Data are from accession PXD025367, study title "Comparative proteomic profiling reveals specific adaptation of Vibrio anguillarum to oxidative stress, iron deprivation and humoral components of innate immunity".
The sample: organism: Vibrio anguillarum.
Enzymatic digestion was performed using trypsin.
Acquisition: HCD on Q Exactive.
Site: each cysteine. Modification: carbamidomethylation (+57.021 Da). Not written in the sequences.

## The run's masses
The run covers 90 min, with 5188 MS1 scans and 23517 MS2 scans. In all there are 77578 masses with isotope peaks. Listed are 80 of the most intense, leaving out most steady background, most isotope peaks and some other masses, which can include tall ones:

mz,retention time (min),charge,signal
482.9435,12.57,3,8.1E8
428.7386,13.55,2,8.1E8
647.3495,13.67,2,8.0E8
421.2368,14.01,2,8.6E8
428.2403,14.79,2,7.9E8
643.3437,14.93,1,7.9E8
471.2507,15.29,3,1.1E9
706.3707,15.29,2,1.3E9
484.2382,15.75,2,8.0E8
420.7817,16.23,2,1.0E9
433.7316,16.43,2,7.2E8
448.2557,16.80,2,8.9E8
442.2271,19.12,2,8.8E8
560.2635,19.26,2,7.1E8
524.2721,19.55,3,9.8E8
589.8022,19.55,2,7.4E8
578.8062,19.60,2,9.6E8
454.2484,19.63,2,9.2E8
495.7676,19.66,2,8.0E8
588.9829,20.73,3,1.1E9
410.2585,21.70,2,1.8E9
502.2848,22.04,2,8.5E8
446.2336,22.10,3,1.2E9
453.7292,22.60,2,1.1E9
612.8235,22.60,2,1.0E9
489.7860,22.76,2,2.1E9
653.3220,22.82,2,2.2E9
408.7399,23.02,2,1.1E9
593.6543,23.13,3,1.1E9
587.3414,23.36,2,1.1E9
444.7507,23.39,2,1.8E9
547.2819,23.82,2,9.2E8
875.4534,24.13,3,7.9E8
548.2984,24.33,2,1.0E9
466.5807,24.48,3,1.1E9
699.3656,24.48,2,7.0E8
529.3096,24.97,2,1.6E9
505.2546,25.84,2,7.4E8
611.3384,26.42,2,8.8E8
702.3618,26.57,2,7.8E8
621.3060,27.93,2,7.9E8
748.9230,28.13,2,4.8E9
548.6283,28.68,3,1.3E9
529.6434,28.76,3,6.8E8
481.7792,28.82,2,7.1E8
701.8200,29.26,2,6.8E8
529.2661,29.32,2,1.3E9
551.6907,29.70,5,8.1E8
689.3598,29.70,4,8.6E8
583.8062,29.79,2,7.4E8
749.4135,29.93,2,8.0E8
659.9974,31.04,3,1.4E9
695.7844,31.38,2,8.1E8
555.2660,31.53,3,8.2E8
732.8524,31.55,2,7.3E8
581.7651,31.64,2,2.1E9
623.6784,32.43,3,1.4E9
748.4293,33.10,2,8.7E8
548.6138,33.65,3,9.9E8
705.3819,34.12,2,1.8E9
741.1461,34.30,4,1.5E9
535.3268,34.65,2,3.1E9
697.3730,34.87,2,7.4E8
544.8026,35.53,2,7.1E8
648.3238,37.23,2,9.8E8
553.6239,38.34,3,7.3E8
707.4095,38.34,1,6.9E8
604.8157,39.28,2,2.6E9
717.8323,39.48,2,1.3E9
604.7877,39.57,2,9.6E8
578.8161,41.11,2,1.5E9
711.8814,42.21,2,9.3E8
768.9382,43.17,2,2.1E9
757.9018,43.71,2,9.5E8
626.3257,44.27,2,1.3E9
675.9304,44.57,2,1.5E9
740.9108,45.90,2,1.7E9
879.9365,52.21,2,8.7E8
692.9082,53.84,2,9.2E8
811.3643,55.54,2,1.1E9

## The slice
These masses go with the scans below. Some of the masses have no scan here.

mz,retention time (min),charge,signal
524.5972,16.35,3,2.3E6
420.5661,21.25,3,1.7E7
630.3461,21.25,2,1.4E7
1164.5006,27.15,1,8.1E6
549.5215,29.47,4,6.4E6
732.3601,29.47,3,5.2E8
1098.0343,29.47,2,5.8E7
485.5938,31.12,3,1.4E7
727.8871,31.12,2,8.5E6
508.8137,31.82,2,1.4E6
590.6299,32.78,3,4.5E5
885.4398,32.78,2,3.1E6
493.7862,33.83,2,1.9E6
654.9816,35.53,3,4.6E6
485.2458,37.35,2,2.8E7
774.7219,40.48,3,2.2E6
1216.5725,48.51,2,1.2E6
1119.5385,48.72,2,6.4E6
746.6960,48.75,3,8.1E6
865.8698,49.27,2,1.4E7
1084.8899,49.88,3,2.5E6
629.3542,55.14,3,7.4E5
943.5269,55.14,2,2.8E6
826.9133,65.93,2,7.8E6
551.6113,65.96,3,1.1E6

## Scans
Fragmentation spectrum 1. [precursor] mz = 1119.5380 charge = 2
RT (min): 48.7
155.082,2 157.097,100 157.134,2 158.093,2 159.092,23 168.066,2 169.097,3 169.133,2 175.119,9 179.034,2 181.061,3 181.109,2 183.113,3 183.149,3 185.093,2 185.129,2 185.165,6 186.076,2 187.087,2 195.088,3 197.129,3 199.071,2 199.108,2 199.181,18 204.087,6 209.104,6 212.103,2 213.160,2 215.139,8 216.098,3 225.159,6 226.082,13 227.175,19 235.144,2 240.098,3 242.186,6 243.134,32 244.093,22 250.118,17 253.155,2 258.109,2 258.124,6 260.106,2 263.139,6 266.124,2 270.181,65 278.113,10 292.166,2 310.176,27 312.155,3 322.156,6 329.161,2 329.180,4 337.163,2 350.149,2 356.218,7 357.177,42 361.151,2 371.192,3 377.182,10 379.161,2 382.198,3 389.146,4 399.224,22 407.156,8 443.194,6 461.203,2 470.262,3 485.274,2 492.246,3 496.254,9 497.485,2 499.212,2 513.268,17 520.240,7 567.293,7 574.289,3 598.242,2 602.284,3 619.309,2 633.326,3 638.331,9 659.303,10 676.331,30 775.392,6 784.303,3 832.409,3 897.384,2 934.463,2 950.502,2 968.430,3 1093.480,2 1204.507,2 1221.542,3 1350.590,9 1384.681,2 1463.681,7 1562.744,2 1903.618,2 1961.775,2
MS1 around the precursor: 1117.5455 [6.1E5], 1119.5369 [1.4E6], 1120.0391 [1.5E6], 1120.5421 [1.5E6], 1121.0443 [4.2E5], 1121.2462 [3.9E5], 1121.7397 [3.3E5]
Peak labels: b1 157.097 | W immonium 159.092 | int(HA-CO) 181.109 | int(VI-CO) 185.165 | int(GH) 195.088 | int(HA) 209.104 | int(VI) 213.160 | int(LE-CO) 215.139 | int(EN-CO) 216.098 | int(EN-H2O) 226.082 | int(YV-CO) 235.144 | int(EQ-H2O) 240.098 | a2 242.186 | int(LE) 243.134 | int(EN) 244.093 | int(NY-CO) 250.118 | int(EQ) 258.109 | int(AW) 258.124 | int(YV) 263.139 | int(GHA) 266.124 | b2 270.181 | int(NY) 278.113 | y2-H2O 292.166 | y2 310.176 | int(WY-CO) 322.156 | int(AAW) 329.161 | int(GHAA) 337.163 | int(WY) 350.149 | int(LEN) 357.177 | int(IEQ) 371.192 | int(NYV) 377.182 | int(ENY-H2O) 389.146 | b3 399.224 | int(ENY) 407.156 | int(VIEQ) 470.262 | a4 485.274 | y3 496.254 | b4 513.268 | int(LENY) 520.240 | y4 567.293 | y5 638.331 | b5-NH3 659.303 | b5 676.331 | b6 775.392 | y7 832.409 | y9 1093.480 | y10 1221.542 | y11 1350.590 | b12 1463.681 | y13 1562.744
Rank 1: (carb)-LLENYVIEQCTGHAAWYK (high)

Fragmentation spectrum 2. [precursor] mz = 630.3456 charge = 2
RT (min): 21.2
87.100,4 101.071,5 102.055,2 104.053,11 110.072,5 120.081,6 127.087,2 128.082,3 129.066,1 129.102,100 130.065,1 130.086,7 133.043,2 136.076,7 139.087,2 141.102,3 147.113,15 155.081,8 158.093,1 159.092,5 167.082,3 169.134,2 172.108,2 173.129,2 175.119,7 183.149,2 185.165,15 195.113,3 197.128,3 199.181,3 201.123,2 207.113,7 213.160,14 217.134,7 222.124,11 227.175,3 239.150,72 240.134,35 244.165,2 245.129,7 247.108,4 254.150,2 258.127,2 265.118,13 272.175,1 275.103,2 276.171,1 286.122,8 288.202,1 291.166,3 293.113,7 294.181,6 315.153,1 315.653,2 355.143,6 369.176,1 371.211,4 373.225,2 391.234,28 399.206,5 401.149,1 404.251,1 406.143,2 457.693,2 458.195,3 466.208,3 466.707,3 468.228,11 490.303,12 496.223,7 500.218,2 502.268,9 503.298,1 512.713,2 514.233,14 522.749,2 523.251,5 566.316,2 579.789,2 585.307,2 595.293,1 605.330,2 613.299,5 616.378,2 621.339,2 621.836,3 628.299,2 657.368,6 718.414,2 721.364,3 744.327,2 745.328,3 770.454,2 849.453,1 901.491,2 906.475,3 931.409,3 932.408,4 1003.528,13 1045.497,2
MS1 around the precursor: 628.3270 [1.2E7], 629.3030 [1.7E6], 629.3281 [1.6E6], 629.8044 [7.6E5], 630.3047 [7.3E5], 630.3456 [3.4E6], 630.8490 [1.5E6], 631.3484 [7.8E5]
Peak labels: a1 101.071 | M immonium 104.053 | F immonium 120.081 | y1-H2O 129.102 | y1-NH3 130.086 | y1 147.113 | b2-H2O 239.150 | b2-NH3 240.134 | y2-H2O 276.171 | int(PGM) 286.122 | y2 294.181 | y3-H2O 373.225 | y3 391.234 | int(PGMI) 399.206 | y4 490.303 | y9^2 502.268 | int(PGMID) 514.233 | y10^2 566.316 | y5 605.330 | int(PGMIDV) 613.299 | precursor-H2O^2 621.339 | precursor-NH3^2 621.836 | y6 718.414 | y7 849.453 | y8 906.475 | y9 1003.528
Rank 1: QKPGMIDVPFK (very high)

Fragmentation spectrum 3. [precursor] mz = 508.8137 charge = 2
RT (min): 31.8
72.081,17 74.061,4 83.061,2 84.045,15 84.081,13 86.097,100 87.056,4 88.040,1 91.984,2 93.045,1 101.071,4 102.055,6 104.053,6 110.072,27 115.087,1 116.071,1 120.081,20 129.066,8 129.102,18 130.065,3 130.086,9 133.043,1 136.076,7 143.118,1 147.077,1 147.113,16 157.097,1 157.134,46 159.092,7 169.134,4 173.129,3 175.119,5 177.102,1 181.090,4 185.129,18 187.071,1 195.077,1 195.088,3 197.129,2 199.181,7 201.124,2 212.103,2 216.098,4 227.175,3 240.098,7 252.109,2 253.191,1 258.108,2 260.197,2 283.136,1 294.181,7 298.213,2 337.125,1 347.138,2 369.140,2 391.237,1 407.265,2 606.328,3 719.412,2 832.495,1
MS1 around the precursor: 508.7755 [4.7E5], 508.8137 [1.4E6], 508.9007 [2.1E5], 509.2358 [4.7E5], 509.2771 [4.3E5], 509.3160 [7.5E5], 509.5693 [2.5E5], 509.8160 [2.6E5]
Peak labels: T immonium 74.061 | K-NH3 immonium 84.081 | L/I immonium 86.097 | N immonium 87.056 | M immonium 104.053 | y1-H2O 129.102 | y1-NH3 130.086 | y1 147.113 | a2 157.134 | b2 185.129 | int(IL-CO) 199.181 | int(TN) 216.098 | int(IL) 227.175 | y2 260.197 | b3 298.213 | int(TNM) 347.138 | y3 391.237 | y5 606.328 | y6 719.412 | y7 832.495
Rank 1: AILITNMLK (very high)

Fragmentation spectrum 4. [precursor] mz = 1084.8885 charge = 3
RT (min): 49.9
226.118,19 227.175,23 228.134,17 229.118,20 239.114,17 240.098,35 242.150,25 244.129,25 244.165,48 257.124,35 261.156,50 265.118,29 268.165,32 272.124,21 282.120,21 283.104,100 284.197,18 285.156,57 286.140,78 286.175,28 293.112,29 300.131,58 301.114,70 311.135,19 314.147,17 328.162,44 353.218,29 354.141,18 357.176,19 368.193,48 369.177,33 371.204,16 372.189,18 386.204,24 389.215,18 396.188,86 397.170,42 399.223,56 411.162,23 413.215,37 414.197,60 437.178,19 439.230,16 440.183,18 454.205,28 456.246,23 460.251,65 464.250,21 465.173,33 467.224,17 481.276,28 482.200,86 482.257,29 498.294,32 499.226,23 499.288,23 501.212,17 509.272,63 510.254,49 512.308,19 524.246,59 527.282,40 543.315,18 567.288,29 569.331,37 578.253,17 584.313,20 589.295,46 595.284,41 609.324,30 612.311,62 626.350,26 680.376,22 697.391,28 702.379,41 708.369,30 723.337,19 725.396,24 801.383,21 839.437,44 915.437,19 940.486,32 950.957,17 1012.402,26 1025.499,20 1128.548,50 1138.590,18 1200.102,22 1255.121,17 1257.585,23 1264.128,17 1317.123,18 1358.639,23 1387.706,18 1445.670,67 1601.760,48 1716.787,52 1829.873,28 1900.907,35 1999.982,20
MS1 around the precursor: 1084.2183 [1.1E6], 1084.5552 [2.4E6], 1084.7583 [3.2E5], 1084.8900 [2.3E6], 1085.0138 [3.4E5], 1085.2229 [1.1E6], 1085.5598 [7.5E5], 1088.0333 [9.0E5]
Peak labels: y2-NH3 244.129 | y2 261.156 | int(DGV) 272.124 | int(IVA) 284.197 | int(GNL) 285.156 | int(GDI) 286.140 | int(QGN) 300.131 | int(QGD) 301.114 | b3-NH3 311.135 | int(QQG) 314.147 | b3 328.162 | int(AIDG) 357.176 | y3-H2O 371.204 | y3-NH3 372.189 | y3 389.215 | int(GDII) 399.223 | int(QGNL) 413.215 | int(IQGD) 414.197 | y4 460.251 | b5-NH3 482.200 | b5 499.226 | a6 584.313 | y5 589.295 | b6-NH3 595.284 | b6 612.311 | y6 702.379 | b7-NH3 708.369 | y13^2 723.337 | b7 725.396 | y15^2 801.383 | y7 839.437 | y17^2 915.437 | y8 940.486 | y18^2 950.957 | b10 1025.499 | y10 1128.548 | b11 1138.590 | y24-NH3^2 1255.121 | y11 1257.585 | y12 1358.639 | y13 1445.670 | y15 1601.760 | y16 1716.787 | y17 1829.873 | y18 1900.907 | y19 1999.982
Rank 1: AQQGNLIQGDIIVAIDGVSTEGMTHLEAQNK with an M+2 precursor (very high)

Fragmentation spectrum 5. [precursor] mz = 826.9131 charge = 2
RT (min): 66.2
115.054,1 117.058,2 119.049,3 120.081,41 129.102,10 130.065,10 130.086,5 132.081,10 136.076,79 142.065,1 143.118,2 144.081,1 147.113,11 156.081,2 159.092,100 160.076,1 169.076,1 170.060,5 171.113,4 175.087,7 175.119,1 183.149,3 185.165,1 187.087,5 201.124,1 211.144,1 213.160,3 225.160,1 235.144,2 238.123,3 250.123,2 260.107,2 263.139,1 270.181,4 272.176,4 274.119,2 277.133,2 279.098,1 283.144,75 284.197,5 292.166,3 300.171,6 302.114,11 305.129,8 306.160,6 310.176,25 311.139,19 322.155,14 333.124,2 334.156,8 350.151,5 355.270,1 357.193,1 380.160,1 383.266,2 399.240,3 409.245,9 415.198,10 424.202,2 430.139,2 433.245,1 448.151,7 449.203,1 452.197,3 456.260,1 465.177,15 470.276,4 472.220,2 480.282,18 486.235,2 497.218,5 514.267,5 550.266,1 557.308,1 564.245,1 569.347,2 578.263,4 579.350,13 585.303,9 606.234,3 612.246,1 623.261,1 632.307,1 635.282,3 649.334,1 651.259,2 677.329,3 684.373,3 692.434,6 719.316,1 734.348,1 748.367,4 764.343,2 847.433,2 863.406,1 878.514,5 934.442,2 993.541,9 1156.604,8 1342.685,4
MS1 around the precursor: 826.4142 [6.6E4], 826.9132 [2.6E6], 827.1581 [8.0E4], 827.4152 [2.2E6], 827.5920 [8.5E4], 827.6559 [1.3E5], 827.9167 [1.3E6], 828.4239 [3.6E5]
Peak labels: F immonium 120.081 | y1-H2O 129.102 | y1-NH3 130.086 | Y immonium 136.076 | int(VA-CO) 143.118 | y1 147.113 | W immonium 159.092 | int(VA) 171.113 | int(IV-CO) 185.165 | int(IV) 213.160 | int(VY-CO) 235.144 | int(VY) 263.139 | int(VAV) 270.181 | int(WI-CO) 272.176 | int(DW-CO) 274.119 | int(YD) 279.098 | a2 283.144 | int(IVA) 284.197 | y2-H2O 292.166 | int(WI) 300.171 | int(DW) 302.114 | int(FW-CO) 306.160 | y2 310.176 | b2 311.139 | int(WY-CO) 322.155 | int(FW) 334.156 | int(WY) 350.151 | int(IVAV) 383.266 | int(WIV) 399.240 | y3 409.245 | int(DWI) 415.198 | int(VAVY) 433.245 | int(WYD) 465.177 | int(WIVA) 470.276 | y4 480.282 | b3 497.218 | int(DWIV) 514.267 | int(YDWI) 578.263 | y5 579.350 | int(FWYD) 612.246 | int(WYDW) 651.259 | y6 692.434 | y7 878.514 | y8 993.541 | y9 1156.604 | y10 1342.685
Rank 1: YFWYDWIVAVYK (very high)

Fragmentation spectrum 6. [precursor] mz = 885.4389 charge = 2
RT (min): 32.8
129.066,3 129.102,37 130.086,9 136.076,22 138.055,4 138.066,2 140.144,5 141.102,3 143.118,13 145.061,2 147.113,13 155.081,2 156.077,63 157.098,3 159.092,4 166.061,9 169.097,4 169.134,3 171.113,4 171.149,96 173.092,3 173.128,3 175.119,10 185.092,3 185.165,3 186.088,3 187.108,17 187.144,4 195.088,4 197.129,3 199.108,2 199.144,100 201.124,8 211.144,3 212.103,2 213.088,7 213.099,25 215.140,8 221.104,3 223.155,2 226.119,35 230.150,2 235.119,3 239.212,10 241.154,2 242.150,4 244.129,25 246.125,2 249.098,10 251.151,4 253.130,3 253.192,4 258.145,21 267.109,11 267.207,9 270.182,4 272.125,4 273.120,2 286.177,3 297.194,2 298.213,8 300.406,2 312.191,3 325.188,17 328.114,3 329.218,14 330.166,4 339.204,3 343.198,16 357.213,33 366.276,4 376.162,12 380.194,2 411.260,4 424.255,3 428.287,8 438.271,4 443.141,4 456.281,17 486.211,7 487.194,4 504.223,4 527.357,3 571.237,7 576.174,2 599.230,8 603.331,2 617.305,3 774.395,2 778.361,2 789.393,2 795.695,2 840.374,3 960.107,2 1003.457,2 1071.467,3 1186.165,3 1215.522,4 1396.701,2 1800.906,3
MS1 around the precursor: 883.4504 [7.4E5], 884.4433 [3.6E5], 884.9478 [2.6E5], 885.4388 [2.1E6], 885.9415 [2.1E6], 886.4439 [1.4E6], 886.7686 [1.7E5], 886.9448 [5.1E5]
Peak labels: Y immonium 136.076 | y1-H2O 138.066 | y1 156.077 | a2 171.149 | y2-H2O 195.088 | b2 199.144 | y2 213.099 | int(VSG-H2O) 226.119 | int(VSG) 244.129 | int(SGL) 258.145 | int(GVI) 270.182 | int(DGV) 272.125 | int(VVS) 286.177 | b3 298.213 | int(PDD) 328.114 | int(VVSG) 343.198 | int(VSGL) 357.213 | y3 376.162 | b5-H2O 424.255 | int(PDDD) 443.141 | y4-H2O 486.211 | y4-NH3 487.194 | y4 504.223 | int(PDDDGV) 599.230 | y5 617.305 | y9 1003.457 | y11 1215.522
Rank 1: VVVSGLPDDDGVIQYGH (very high)

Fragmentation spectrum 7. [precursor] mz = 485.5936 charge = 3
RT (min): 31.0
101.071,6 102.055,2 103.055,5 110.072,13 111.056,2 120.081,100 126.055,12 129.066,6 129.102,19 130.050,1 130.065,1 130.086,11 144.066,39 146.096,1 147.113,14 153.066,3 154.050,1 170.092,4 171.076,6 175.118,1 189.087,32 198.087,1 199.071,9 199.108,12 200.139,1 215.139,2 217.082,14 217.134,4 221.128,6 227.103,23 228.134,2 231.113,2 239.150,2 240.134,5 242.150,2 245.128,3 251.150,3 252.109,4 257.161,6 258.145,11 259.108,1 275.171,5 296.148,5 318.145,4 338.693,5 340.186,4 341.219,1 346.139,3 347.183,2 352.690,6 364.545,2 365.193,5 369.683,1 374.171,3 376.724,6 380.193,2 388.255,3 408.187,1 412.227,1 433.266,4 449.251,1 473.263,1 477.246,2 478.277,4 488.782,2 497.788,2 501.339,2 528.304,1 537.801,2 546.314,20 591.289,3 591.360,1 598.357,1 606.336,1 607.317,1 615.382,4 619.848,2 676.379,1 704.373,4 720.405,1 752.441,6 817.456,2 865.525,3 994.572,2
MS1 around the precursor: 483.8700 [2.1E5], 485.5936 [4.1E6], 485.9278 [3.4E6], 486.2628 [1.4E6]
Peak labels: Q immonium 101.071 | E immonium 102.055 | H immonium 110.072 | F immonium 120.081 | y1-H2O 129.102 | y1-NH3 130.086 | y1 147.113 | a2 189.087 | b2-H2O 199.071 | int(PE-CO) 199.108 | int(NL-CO) 200.139 | b2 217.082 | int(FP-CO) 217.134 | int(PE) 227.103 | int(NL) 228.134 | int(LQ) 242.150 | int(FP) 245.128 | int(IH) 251.150 | int(HN) 252.109 | y2-H2O 257.161 | y2-NH3 258.145 | y2 275.171 | int(PEI) 340.186 | int(NLL) 341.219 | b3-H2O 346.139 | y9^3 364.545 | int(IHN) 365.193 | int(FPE) 374.171 | y6^2 376.724 | int(EIH) 380.193 | y3 388.255 | y7^2 433.266 | int(PEIH) 477.246 | int(IHNL) 478.277 | y8-H2O^2 488.782 | y8^2 497.788 | y4 501.339 | y9-NH3^2 537.801 | y9^2 546.314 | int(PEIHN) 591.289 | y5-NH3 598.357 | y5 615.382 | y10^2 619.848 | int(PEIHNL) 704.373 | y6 752.441 | y7 865.525 | y8 994.572
Rank 1: DTFPEIHNLLQK (very high)

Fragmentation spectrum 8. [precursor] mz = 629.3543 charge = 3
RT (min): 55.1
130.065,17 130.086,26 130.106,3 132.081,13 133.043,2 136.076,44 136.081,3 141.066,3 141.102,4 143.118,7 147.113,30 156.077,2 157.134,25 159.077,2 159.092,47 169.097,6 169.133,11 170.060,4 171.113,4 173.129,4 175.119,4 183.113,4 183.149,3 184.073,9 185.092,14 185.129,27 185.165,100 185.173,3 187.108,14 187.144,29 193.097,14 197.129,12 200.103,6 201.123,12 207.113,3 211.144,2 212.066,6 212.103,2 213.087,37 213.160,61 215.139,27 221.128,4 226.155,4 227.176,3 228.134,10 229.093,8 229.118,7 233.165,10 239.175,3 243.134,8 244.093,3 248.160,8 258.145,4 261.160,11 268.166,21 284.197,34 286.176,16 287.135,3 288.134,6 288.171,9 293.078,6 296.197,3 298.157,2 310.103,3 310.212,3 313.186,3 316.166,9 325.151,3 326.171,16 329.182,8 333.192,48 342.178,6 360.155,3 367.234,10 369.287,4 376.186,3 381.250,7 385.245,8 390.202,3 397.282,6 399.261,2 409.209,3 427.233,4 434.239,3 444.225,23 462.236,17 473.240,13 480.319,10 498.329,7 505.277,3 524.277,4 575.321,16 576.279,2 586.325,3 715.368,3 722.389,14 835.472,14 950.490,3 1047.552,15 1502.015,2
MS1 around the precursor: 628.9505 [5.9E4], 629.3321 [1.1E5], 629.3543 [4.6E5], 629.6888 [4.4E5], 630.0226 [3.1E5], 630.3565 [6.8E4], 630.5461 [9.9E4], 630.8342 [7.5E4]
Peak labels: y1-NH3 130.086 | int(VA-CO) 143.118 | y1 147.113 | int(AI-CO) 157.134 | W immonium 159.092 | int(VA) 171.113 | int(PD-CO) 185.092 | int(AI) 185.129 | a2 185.165 | int(IT-CO) 187.144 | int(IT-H2O) 197.129 | int(DL-CO) 201.123 | int(NP) 212.103 | int(PD) 213.087 | b2 213.160 | int(IT) 215.139 | int(LN) 228.134 | int(NN) 229.093 | int(DL) 229.118 | int(LF-CO) 233.165 | int(IE) 243.134 | int(LF) 261.160 | int(AIT-H2O) 268.166 | b3 284.197 | int(AIT) 286.176 | y2-NH3 316.166 | int(PDL) 326.171 | int(TLN) 329.182 | y2 333.192 | int(LNN) 342.178 | a4 369.287 | int(DLF) 376.186 | int(VAIT) 385.245 | int(FIE) 390.202 | b4 397.282 | int(AITL) 399.261 | y3-H2O 444.225 | y3 462.236 | int(PDLF) 473.240 | b5-H2O 480.319 | b5 498.329 | y8^2 524.277 | y4 575.321 | int(FIEW) 576.279 | int(PDLFI) 586.325 | int(PDLFIE) 715.368 | y5 722.389 | y6 835.472 | y7 950.490 | y8 1047.552
Rank 1: IVAITLNNPDLFIEWK (very high)

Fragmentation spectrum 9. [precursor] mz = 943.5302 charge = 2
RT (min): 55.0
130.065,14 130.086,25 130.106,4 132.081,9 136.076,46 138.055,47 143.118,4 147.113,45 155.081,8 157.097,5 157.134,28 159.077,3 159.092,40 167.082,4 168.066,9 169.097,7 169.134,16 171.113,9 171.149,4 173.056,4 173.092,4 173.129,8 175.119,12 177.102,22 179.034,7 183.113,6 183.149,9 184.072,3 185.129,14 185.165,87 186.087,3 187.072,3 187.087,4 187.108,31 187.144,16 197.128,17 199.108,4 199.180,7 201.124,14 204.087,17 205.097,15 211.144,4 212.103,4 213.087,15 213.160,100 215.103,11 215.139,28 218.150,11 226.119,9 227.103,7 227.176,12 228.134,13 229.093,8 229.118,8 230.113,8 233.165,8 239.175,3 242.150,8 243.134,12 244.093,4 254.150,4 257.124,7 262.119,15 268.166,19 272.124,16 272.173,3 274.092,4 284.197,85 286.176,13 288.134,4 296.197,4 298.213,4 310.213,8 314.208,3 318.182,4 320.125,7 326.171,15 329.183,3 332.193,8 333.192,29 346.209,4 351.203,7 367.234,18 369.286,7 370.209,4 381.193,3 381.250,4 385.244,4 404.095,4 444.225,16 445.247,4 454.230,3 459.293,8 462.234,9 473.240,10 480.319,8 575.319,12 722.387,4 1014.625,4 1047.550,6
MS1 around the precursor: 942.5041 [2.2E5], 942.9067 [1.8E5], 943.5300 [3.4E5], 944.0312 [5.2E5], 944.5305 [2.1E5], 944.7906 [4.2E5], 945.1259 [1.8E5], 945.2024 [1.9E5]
Same neutral mass as scan 8, at another charge and at about the same time. Shared peaks include that scan's b2, b3, y1, y2, y3, y4, y5 and y8.
Peak labels: y1-NH3 130.086 | y1 147.113 | W immonium 159.092 | a2 185.165 | b2 213.160 | int(AIT-H2O) 268.166 | b3 284.197 | int(AIT) 286.176 | int(PDL) 326.171 | int(TLN) 329.183 | y2 333.192 | int(VAIT) 385.244 | y3-H2O 444.225 | y3 462.234 | int(PDLF) 473.240 | b5-H2O 480.319 | y4 575.319 | y5 722.387 | y8 1047.550
Rank 1: IVAITLNNPDLFIEWK (high)

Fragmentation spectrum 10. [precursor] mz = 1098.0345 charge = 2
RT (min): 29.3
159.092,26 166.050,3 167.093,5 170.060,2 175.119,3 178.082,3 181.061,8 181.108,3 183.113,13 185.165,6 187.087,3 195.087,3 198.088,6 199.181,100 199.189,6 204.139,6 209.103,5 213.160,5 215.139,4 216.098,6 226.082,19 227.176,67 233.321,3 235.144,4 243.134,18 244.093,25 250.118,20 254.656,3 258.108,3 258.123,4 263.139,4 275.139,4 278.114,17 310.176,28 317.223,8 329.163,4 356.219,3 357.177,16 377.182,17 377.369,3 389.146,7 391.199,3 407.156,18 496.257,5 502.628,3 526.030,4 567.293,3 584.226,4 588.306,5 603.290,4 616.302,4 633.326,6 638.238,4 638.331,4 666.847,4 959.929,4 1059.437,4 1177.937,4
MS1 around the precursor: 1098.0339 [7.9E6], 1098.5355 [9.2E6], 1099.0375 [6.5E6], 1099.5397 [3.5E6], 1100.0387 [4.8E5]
Relative to scan 1, the neutral mass is about 43.01 Da lighter. Recurring here: that scan's y2, y3, y4 and y5. Shifted by that mass: scan 1's b2 to 227.176, b3 to 356.219, b5 to 633.326.
Peak labels: W immonium 159.092 | int(GH-CO) 167.093 | int(HA-CO) 181.108 | int(VI-CO) 185.165 | int(GH) 195.087 | a2 199.181 | int(HA) 209.103 | int(VI) 213.160 | int(LE-CO) 215.139 | int(EN-CO) 216.098 | int(EN-H2O) 226.082 | b2 227.176 | int(YV-CO) 235.144 | int(LE) 243.134 | int(EN) 244.093 | int(NY-CO) 250.118 | int(EQ) 258.108 | int(AW) 258.123 | int(YV) 263.139 | int(NY) 278.114 | y2 310.176 | int(AAW) 329.163 | b3 356.219 | int(LEN) 357.177 | int(NYV) 377.182 | int(ENY-H2O) 389.146 | int(ENY) 407.156 | y3 496.257 | y4 567.293 | b5-NH3 616.302 | b5 633.326 | y5 638.331
Rank 1: LLENYVIEQCTGHAAWYK (high)

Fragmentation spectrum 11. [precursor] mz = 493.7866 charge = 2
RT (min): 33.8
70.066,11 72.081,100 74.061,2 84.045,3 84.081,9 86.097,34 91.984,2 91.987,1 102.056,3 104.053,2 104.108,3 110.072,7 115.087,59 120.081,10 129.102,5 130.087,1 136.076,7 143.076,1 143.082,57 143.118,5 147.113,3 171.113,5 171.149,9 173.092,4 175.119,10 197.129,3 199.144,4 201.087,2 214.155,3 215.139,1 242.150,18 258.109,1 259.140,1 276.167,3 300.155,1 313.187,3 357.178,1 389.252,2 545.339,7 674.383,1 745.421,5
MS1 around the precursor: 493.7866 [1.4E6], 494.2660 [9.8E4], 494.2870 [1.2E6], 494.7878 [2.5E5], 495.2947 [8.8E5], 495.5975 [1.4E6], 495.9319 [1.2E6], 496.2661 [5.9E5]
Peak labels: V immonium 72.081 | T immonium 74.061 | E-H2O immonium 84.045 | L/I immonium 86.097 | E immonium 102.056 | a1 115.087 | b1 143.082 | int(VA-CO) 143.118 | int(VA) 171.113 | int(AE-CO) 173.092 | y1 175.119 | int(LT-H2O) 197.129 | int(AE) 201.087 | a2 214.155 | int(LT) 215.139 | b2 242.150 | int(AEG) 258.109 | y2-NH3 259.140 | y2 276.167 | int(VAE) 300.155 | b3 313.187 | int(VAEG) 357.178 | y3 389.252 | y5 545.339 | y6 674.383 | y7 745.421
Rank 1: (carb)-VVAEGVLTR (high)

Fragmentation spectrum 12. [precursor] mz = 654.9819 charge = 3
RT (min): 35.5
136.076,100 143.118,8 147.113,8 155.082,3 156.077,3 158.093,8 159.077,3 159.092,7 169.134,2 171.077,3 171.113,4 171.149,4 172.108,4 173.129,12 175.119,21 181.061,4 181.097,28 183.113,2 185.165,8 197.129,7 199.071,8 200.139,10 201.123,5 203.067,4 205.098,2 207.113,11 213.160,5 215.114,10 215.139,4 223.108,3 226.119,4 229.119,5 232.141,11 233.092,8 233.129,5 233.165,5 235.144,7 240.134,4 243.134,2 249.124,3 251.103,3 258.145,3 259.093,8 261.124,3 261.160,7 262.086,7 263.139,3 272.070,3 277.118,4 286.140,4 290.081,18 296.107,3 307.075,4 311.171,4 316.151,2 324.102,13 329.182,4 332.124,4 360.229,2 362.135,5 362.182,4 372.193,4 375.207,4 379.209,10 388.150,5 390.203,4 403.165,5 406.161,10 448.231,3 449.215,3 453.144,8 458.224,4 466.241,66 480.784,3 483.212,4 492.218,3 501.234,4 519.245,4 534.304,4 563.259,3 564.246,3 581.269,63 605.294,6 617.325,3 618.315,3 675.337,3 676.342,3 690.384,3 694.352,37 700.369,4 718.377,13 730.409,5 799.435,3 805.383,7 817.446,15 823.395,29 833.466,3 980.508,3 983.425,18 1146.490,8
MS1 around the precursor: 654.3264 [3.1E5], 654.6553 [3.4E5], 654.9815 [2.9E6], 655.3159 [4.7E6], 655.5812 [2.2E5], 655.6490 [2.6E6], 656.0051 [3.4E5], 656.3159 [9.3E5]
Peak labels: Y immonium 136.076 | y1-NH3 158.093 | y1 175.119 | b2-NH3 183.113 | int(LV-CO) 185.165 | b2 200.139 | int(ID-CO) 201.123 | int(DS) 203.067 | int(FG) 205.098 | int(LV) 213.160 | y2-NH3 215.114 | int(EI-CO) 215.139 | int(ID) 229.119 | y2 232.141 | int(FL-CO) 233.165 | int(VY-CO) 235.144 | int(KE-H2O) 240.134 | int(EI) 243.134 | int(EF-CO) 249.124 | int(KE) 258.145 | int(EE) 259.093 | int(FL) 261.160 | int(CE-CO) 262.086 | int(VY) 263.139 | int(CE-H2O) 272.070 | int(EF) 277.118 | int(CE) 290.081 | int(YC-CO) 296.107 | b3-H2O 311.171 | int(IDS) 316.151 | int(YC) 324.102 | b3 329.182 | int(FLV) 360.229 | y3-NH3 362.182 | int(EFL-H2O) 372.193 | y3 379.209 | int(EEF-H2O) 388.150 | int(EFL) 390.203 | int(CEI) 403.165 | int(EEF) 406.161 | y4-H2O 448.231 | y4-NH3 449.215 | int(YCE) 453.144 | b4 458.224 | y4 466.241 | y8-H2O^2 483.212 | y8^2 492.218 | int(EEFL) 519.245 | y5-H2O 563.259 | y5-NH3 564.246 | y5 581.269 | b5 605.294 | y6-H2O 676.342 | a6 690.384 | y6 694.352 | b6-H2O 700.369 | b6 718.377 | b7-H2O 799.435 | y7-H2O 805.383 | b7 817.446 | y7 823.395 | b8 980.508 | y8 983.425 | y9 1146.490
Rank 1: AKEEFLVYCEIDSFGR (very high)

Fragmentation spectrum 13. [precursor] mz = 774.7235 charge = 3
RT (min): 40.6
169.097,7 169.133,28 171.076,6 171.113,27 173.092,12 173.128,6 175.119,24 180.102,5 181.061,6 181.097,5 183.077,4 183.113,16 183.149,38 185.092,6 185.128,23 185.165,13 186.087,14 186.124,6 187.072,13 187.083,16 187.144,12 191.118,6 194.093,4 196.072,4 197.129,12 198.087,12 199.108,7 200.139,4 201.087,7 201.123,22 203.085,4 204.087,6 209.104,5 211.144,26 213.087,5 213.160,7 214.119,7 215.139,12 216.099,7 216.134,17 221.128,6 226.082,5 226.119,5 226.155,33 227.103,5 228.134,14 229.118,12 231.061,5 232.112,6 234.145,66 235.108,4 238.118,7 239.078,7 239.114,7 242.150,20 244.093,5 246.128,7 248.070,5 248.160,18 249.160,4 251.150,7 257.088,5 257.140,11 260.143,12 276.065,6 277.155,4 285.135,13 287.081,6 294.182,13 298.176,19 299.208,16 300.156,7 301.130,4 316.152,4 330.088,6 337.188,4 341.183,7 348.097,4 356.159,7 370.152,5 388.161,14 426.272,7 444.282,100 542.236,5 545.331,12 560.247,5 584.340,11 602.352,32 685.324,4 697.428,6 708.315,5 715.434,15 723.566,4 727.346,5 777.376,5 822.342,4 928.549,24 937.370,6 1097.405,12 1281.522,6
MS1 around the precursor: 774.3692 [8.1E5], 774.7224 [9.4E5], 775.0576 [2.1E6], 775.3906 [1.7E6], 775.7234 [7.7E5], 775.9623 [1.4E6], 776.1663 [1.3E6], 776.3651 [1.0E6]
Peak labels: int(GGV) 214.119 | y2-H2O 216.134 | int(LGG) 228.134 | y2 234.145 | int(ALG) 242.150 | int(PLS) 298.176 | b3-H2O 370.152 | b3 388.161 | y4-H2O 426.272 | y4 444.282 | b5-H2O 542.236 | y5 545.331 | b5 560.247 | y6-H2O 584.340 | y6 602.352 | y7-H2O 697.428 | y7 715.434 | b7 822.342 | y10 928.549 | b8 937.370 | b9 1097.405 | b11 1281.522
Rank 1: SYHTAFDDCIALGGVLGTPLSK (very high)

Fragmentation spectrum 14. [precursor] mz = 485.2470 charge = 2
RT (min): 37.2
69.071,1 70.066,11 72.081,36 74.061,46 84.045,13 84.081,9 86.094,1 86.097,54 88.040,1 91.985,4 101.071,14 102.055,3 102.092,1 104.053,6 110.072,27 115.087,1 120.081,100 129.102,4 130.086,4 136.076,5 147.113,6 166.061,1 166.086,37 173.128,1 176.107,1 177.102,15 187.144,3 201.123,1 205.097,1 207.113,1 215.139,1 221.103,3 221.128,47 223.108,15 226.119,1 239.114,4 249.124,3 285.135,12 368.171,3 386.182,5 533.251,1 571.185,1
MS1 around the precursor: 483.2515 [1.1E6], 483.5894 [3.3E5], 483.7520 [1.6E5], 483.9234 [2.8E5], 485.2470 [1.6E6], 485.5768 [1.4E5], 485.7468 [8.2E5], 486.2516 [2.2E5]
Peak labels: a1 74.061 | L/I immonium 86.097 | H immonium 110.072 | F immonium 120.081 | y1 166.086 | int(TL-CO) 187.144 | y2-H2O 205.097 | int(TL) 215.139 | int(HT-H2O) 221.103 | a2 221.128 | y2 223.108 | int(HT) 239.114 | b2 249.124 | int(FH) 285.135 | int(FHT-H2O) 368.171 | int(FHT) 386.182 | b4 533.251
Rank 1: TFFHTLGF (very low); else TFFHTIGF (very low)
I/L variants: identical fragment masses.

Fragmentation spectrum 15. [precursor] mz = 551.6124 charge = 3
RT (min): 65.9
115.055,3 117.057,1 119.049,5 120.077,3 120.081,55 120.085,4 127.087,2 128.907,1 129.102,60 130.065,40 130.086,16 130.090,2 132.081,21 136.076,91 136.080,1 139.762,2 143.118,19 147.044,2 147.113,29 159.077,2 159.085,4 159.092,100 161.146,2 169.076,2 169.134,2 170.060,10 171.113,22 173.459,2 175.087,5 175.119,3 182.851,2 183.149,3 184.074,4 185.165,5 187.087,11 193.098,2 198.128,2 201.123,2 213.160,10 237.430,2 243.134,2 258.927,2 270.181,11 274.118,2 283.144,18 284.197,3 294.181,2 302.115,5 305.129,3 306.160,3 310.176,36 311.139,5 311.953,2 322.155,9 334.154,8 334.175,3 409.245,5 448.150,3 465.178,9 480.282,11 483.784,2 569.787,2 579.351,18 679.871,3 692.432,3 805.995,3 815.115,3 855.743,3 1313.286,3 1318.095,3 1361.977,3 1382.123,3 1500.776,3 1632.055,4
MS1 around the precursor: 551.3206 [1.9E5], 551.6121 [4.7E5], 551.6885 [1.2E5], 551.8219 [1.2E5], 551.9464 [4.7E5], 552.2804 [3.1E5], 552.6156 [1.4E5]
The same neutral mass as scan 5, in a different charge state and at about the same time. Shared peaks include scan 5's b2, y1, y2, y3, y4, y5 and y6.
Peak labels: F immonium 120.081 | y1-H2O 129.102 | y1-NH3 130.086 | Y immonium 136.076 | int(VA-CO) 143.118 | y1 147.113 | W immonium 159.092 | int(VA) 171.113 | int(IV-CO) 185.165 | int(IV) 213.160 | int(VAV) 270.181 | int(DW-CO) 274.118 | a2 283.144 | int(IVA) 284.197 | int(DW) 302.115 | int(FW-CO) 306.160 | y2 310.176 | b2 311.139 | int(FW) 334.154 | int(AVY) 334.175 | y3 409.245 | int(WYD) 465.178 | y4 480.282 | y5 579.351 | y6 692.432
Rank 1: YFWYDWIVAVYK (very high)

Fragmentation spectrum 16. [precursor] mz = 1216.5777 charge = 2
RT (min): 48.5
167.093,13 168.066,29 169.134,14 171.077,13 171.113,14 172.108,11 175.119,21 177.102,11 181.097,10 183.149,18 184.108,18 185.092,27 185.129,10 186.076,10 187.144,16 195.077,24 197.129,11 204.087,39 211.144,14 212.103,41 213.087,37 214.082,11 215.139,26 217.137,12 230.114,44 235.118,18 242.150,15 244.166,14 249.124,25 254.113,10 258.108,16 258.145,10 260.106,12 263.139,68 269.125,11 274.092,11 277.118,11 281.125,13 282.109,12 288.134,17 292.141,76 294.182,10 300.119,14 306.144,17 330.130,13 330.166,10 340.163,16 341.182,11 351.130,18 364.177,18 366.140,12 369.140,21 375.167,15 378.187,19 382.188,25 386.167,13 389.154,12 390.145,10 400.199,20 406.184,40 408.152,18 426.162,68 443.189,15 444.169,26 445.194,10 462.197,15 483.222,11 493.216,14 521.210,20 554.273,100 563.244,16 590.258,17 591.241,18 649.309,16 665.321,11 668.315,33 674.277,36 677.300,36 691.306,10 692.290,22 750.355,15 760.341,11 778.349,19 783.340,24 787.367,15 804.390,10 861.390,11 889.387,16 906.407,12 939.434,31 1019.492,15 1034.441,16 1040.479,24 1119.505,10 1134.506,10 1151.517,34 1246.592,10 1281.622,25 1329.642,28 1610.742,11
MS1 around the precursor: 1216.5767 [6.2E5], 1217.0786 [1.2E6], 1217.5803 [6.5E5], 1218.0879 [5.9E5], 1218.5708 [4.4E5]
Peak labels: none made
Rank 1: unidentified

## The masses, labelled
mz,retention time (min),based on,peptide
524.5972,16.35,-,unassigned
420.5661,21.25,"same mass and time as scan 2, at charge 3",QKPGMIDVPFK
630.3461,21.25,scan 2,QKPGMIDVPFK
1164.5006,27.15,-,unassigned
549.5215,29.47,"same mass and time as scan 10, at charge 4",LLENYVIEQCTGHAAWYK
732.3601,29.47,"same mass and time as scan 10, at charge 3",LLENYVIEQCTGHAAWYK
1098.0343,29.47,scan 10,LLENYVIEQCTGHAAWYK
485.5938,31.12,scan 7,DTFPEIHNLLQK
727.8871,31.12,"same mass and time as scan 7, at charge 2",DTFPEIHNLLQK
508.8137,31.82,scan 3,AILITNMLK
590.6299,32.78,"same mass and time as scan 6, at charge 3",VVVSGLPDDDGVIQYGH
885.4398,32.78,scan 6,VVVSGLPDDDGVIQYGH
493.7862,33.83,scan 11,(carb)-VVAEGVLTR
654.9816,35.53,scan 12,AKEEFLVYCEIDSFGR
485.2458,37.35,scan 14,TFFHTLGF (only a guess)
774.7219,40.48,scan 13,SYHTAFDDCIALGGVLGTPLSK
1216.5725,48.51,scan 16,unassigned
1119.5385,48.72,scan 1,(carb)-LLENYVIEQCTGHAAWYK
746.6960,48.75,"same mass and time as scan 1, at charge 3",(carb)-LLENYVIEQCTGHAAWYK
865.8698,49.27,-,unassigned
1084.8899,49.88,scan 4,AQQGNLIQGDIIVAIDGVSTEGMTHLEAQNK with an M+2 precursor
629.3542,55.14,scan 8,IVAITLNNPDLFIEWK
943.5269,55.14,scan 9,IVAITLNNPDLFIEWK
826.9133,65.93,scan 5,YFWYDWIVAVYK
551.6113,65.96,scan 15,YFWYDWIVAVYK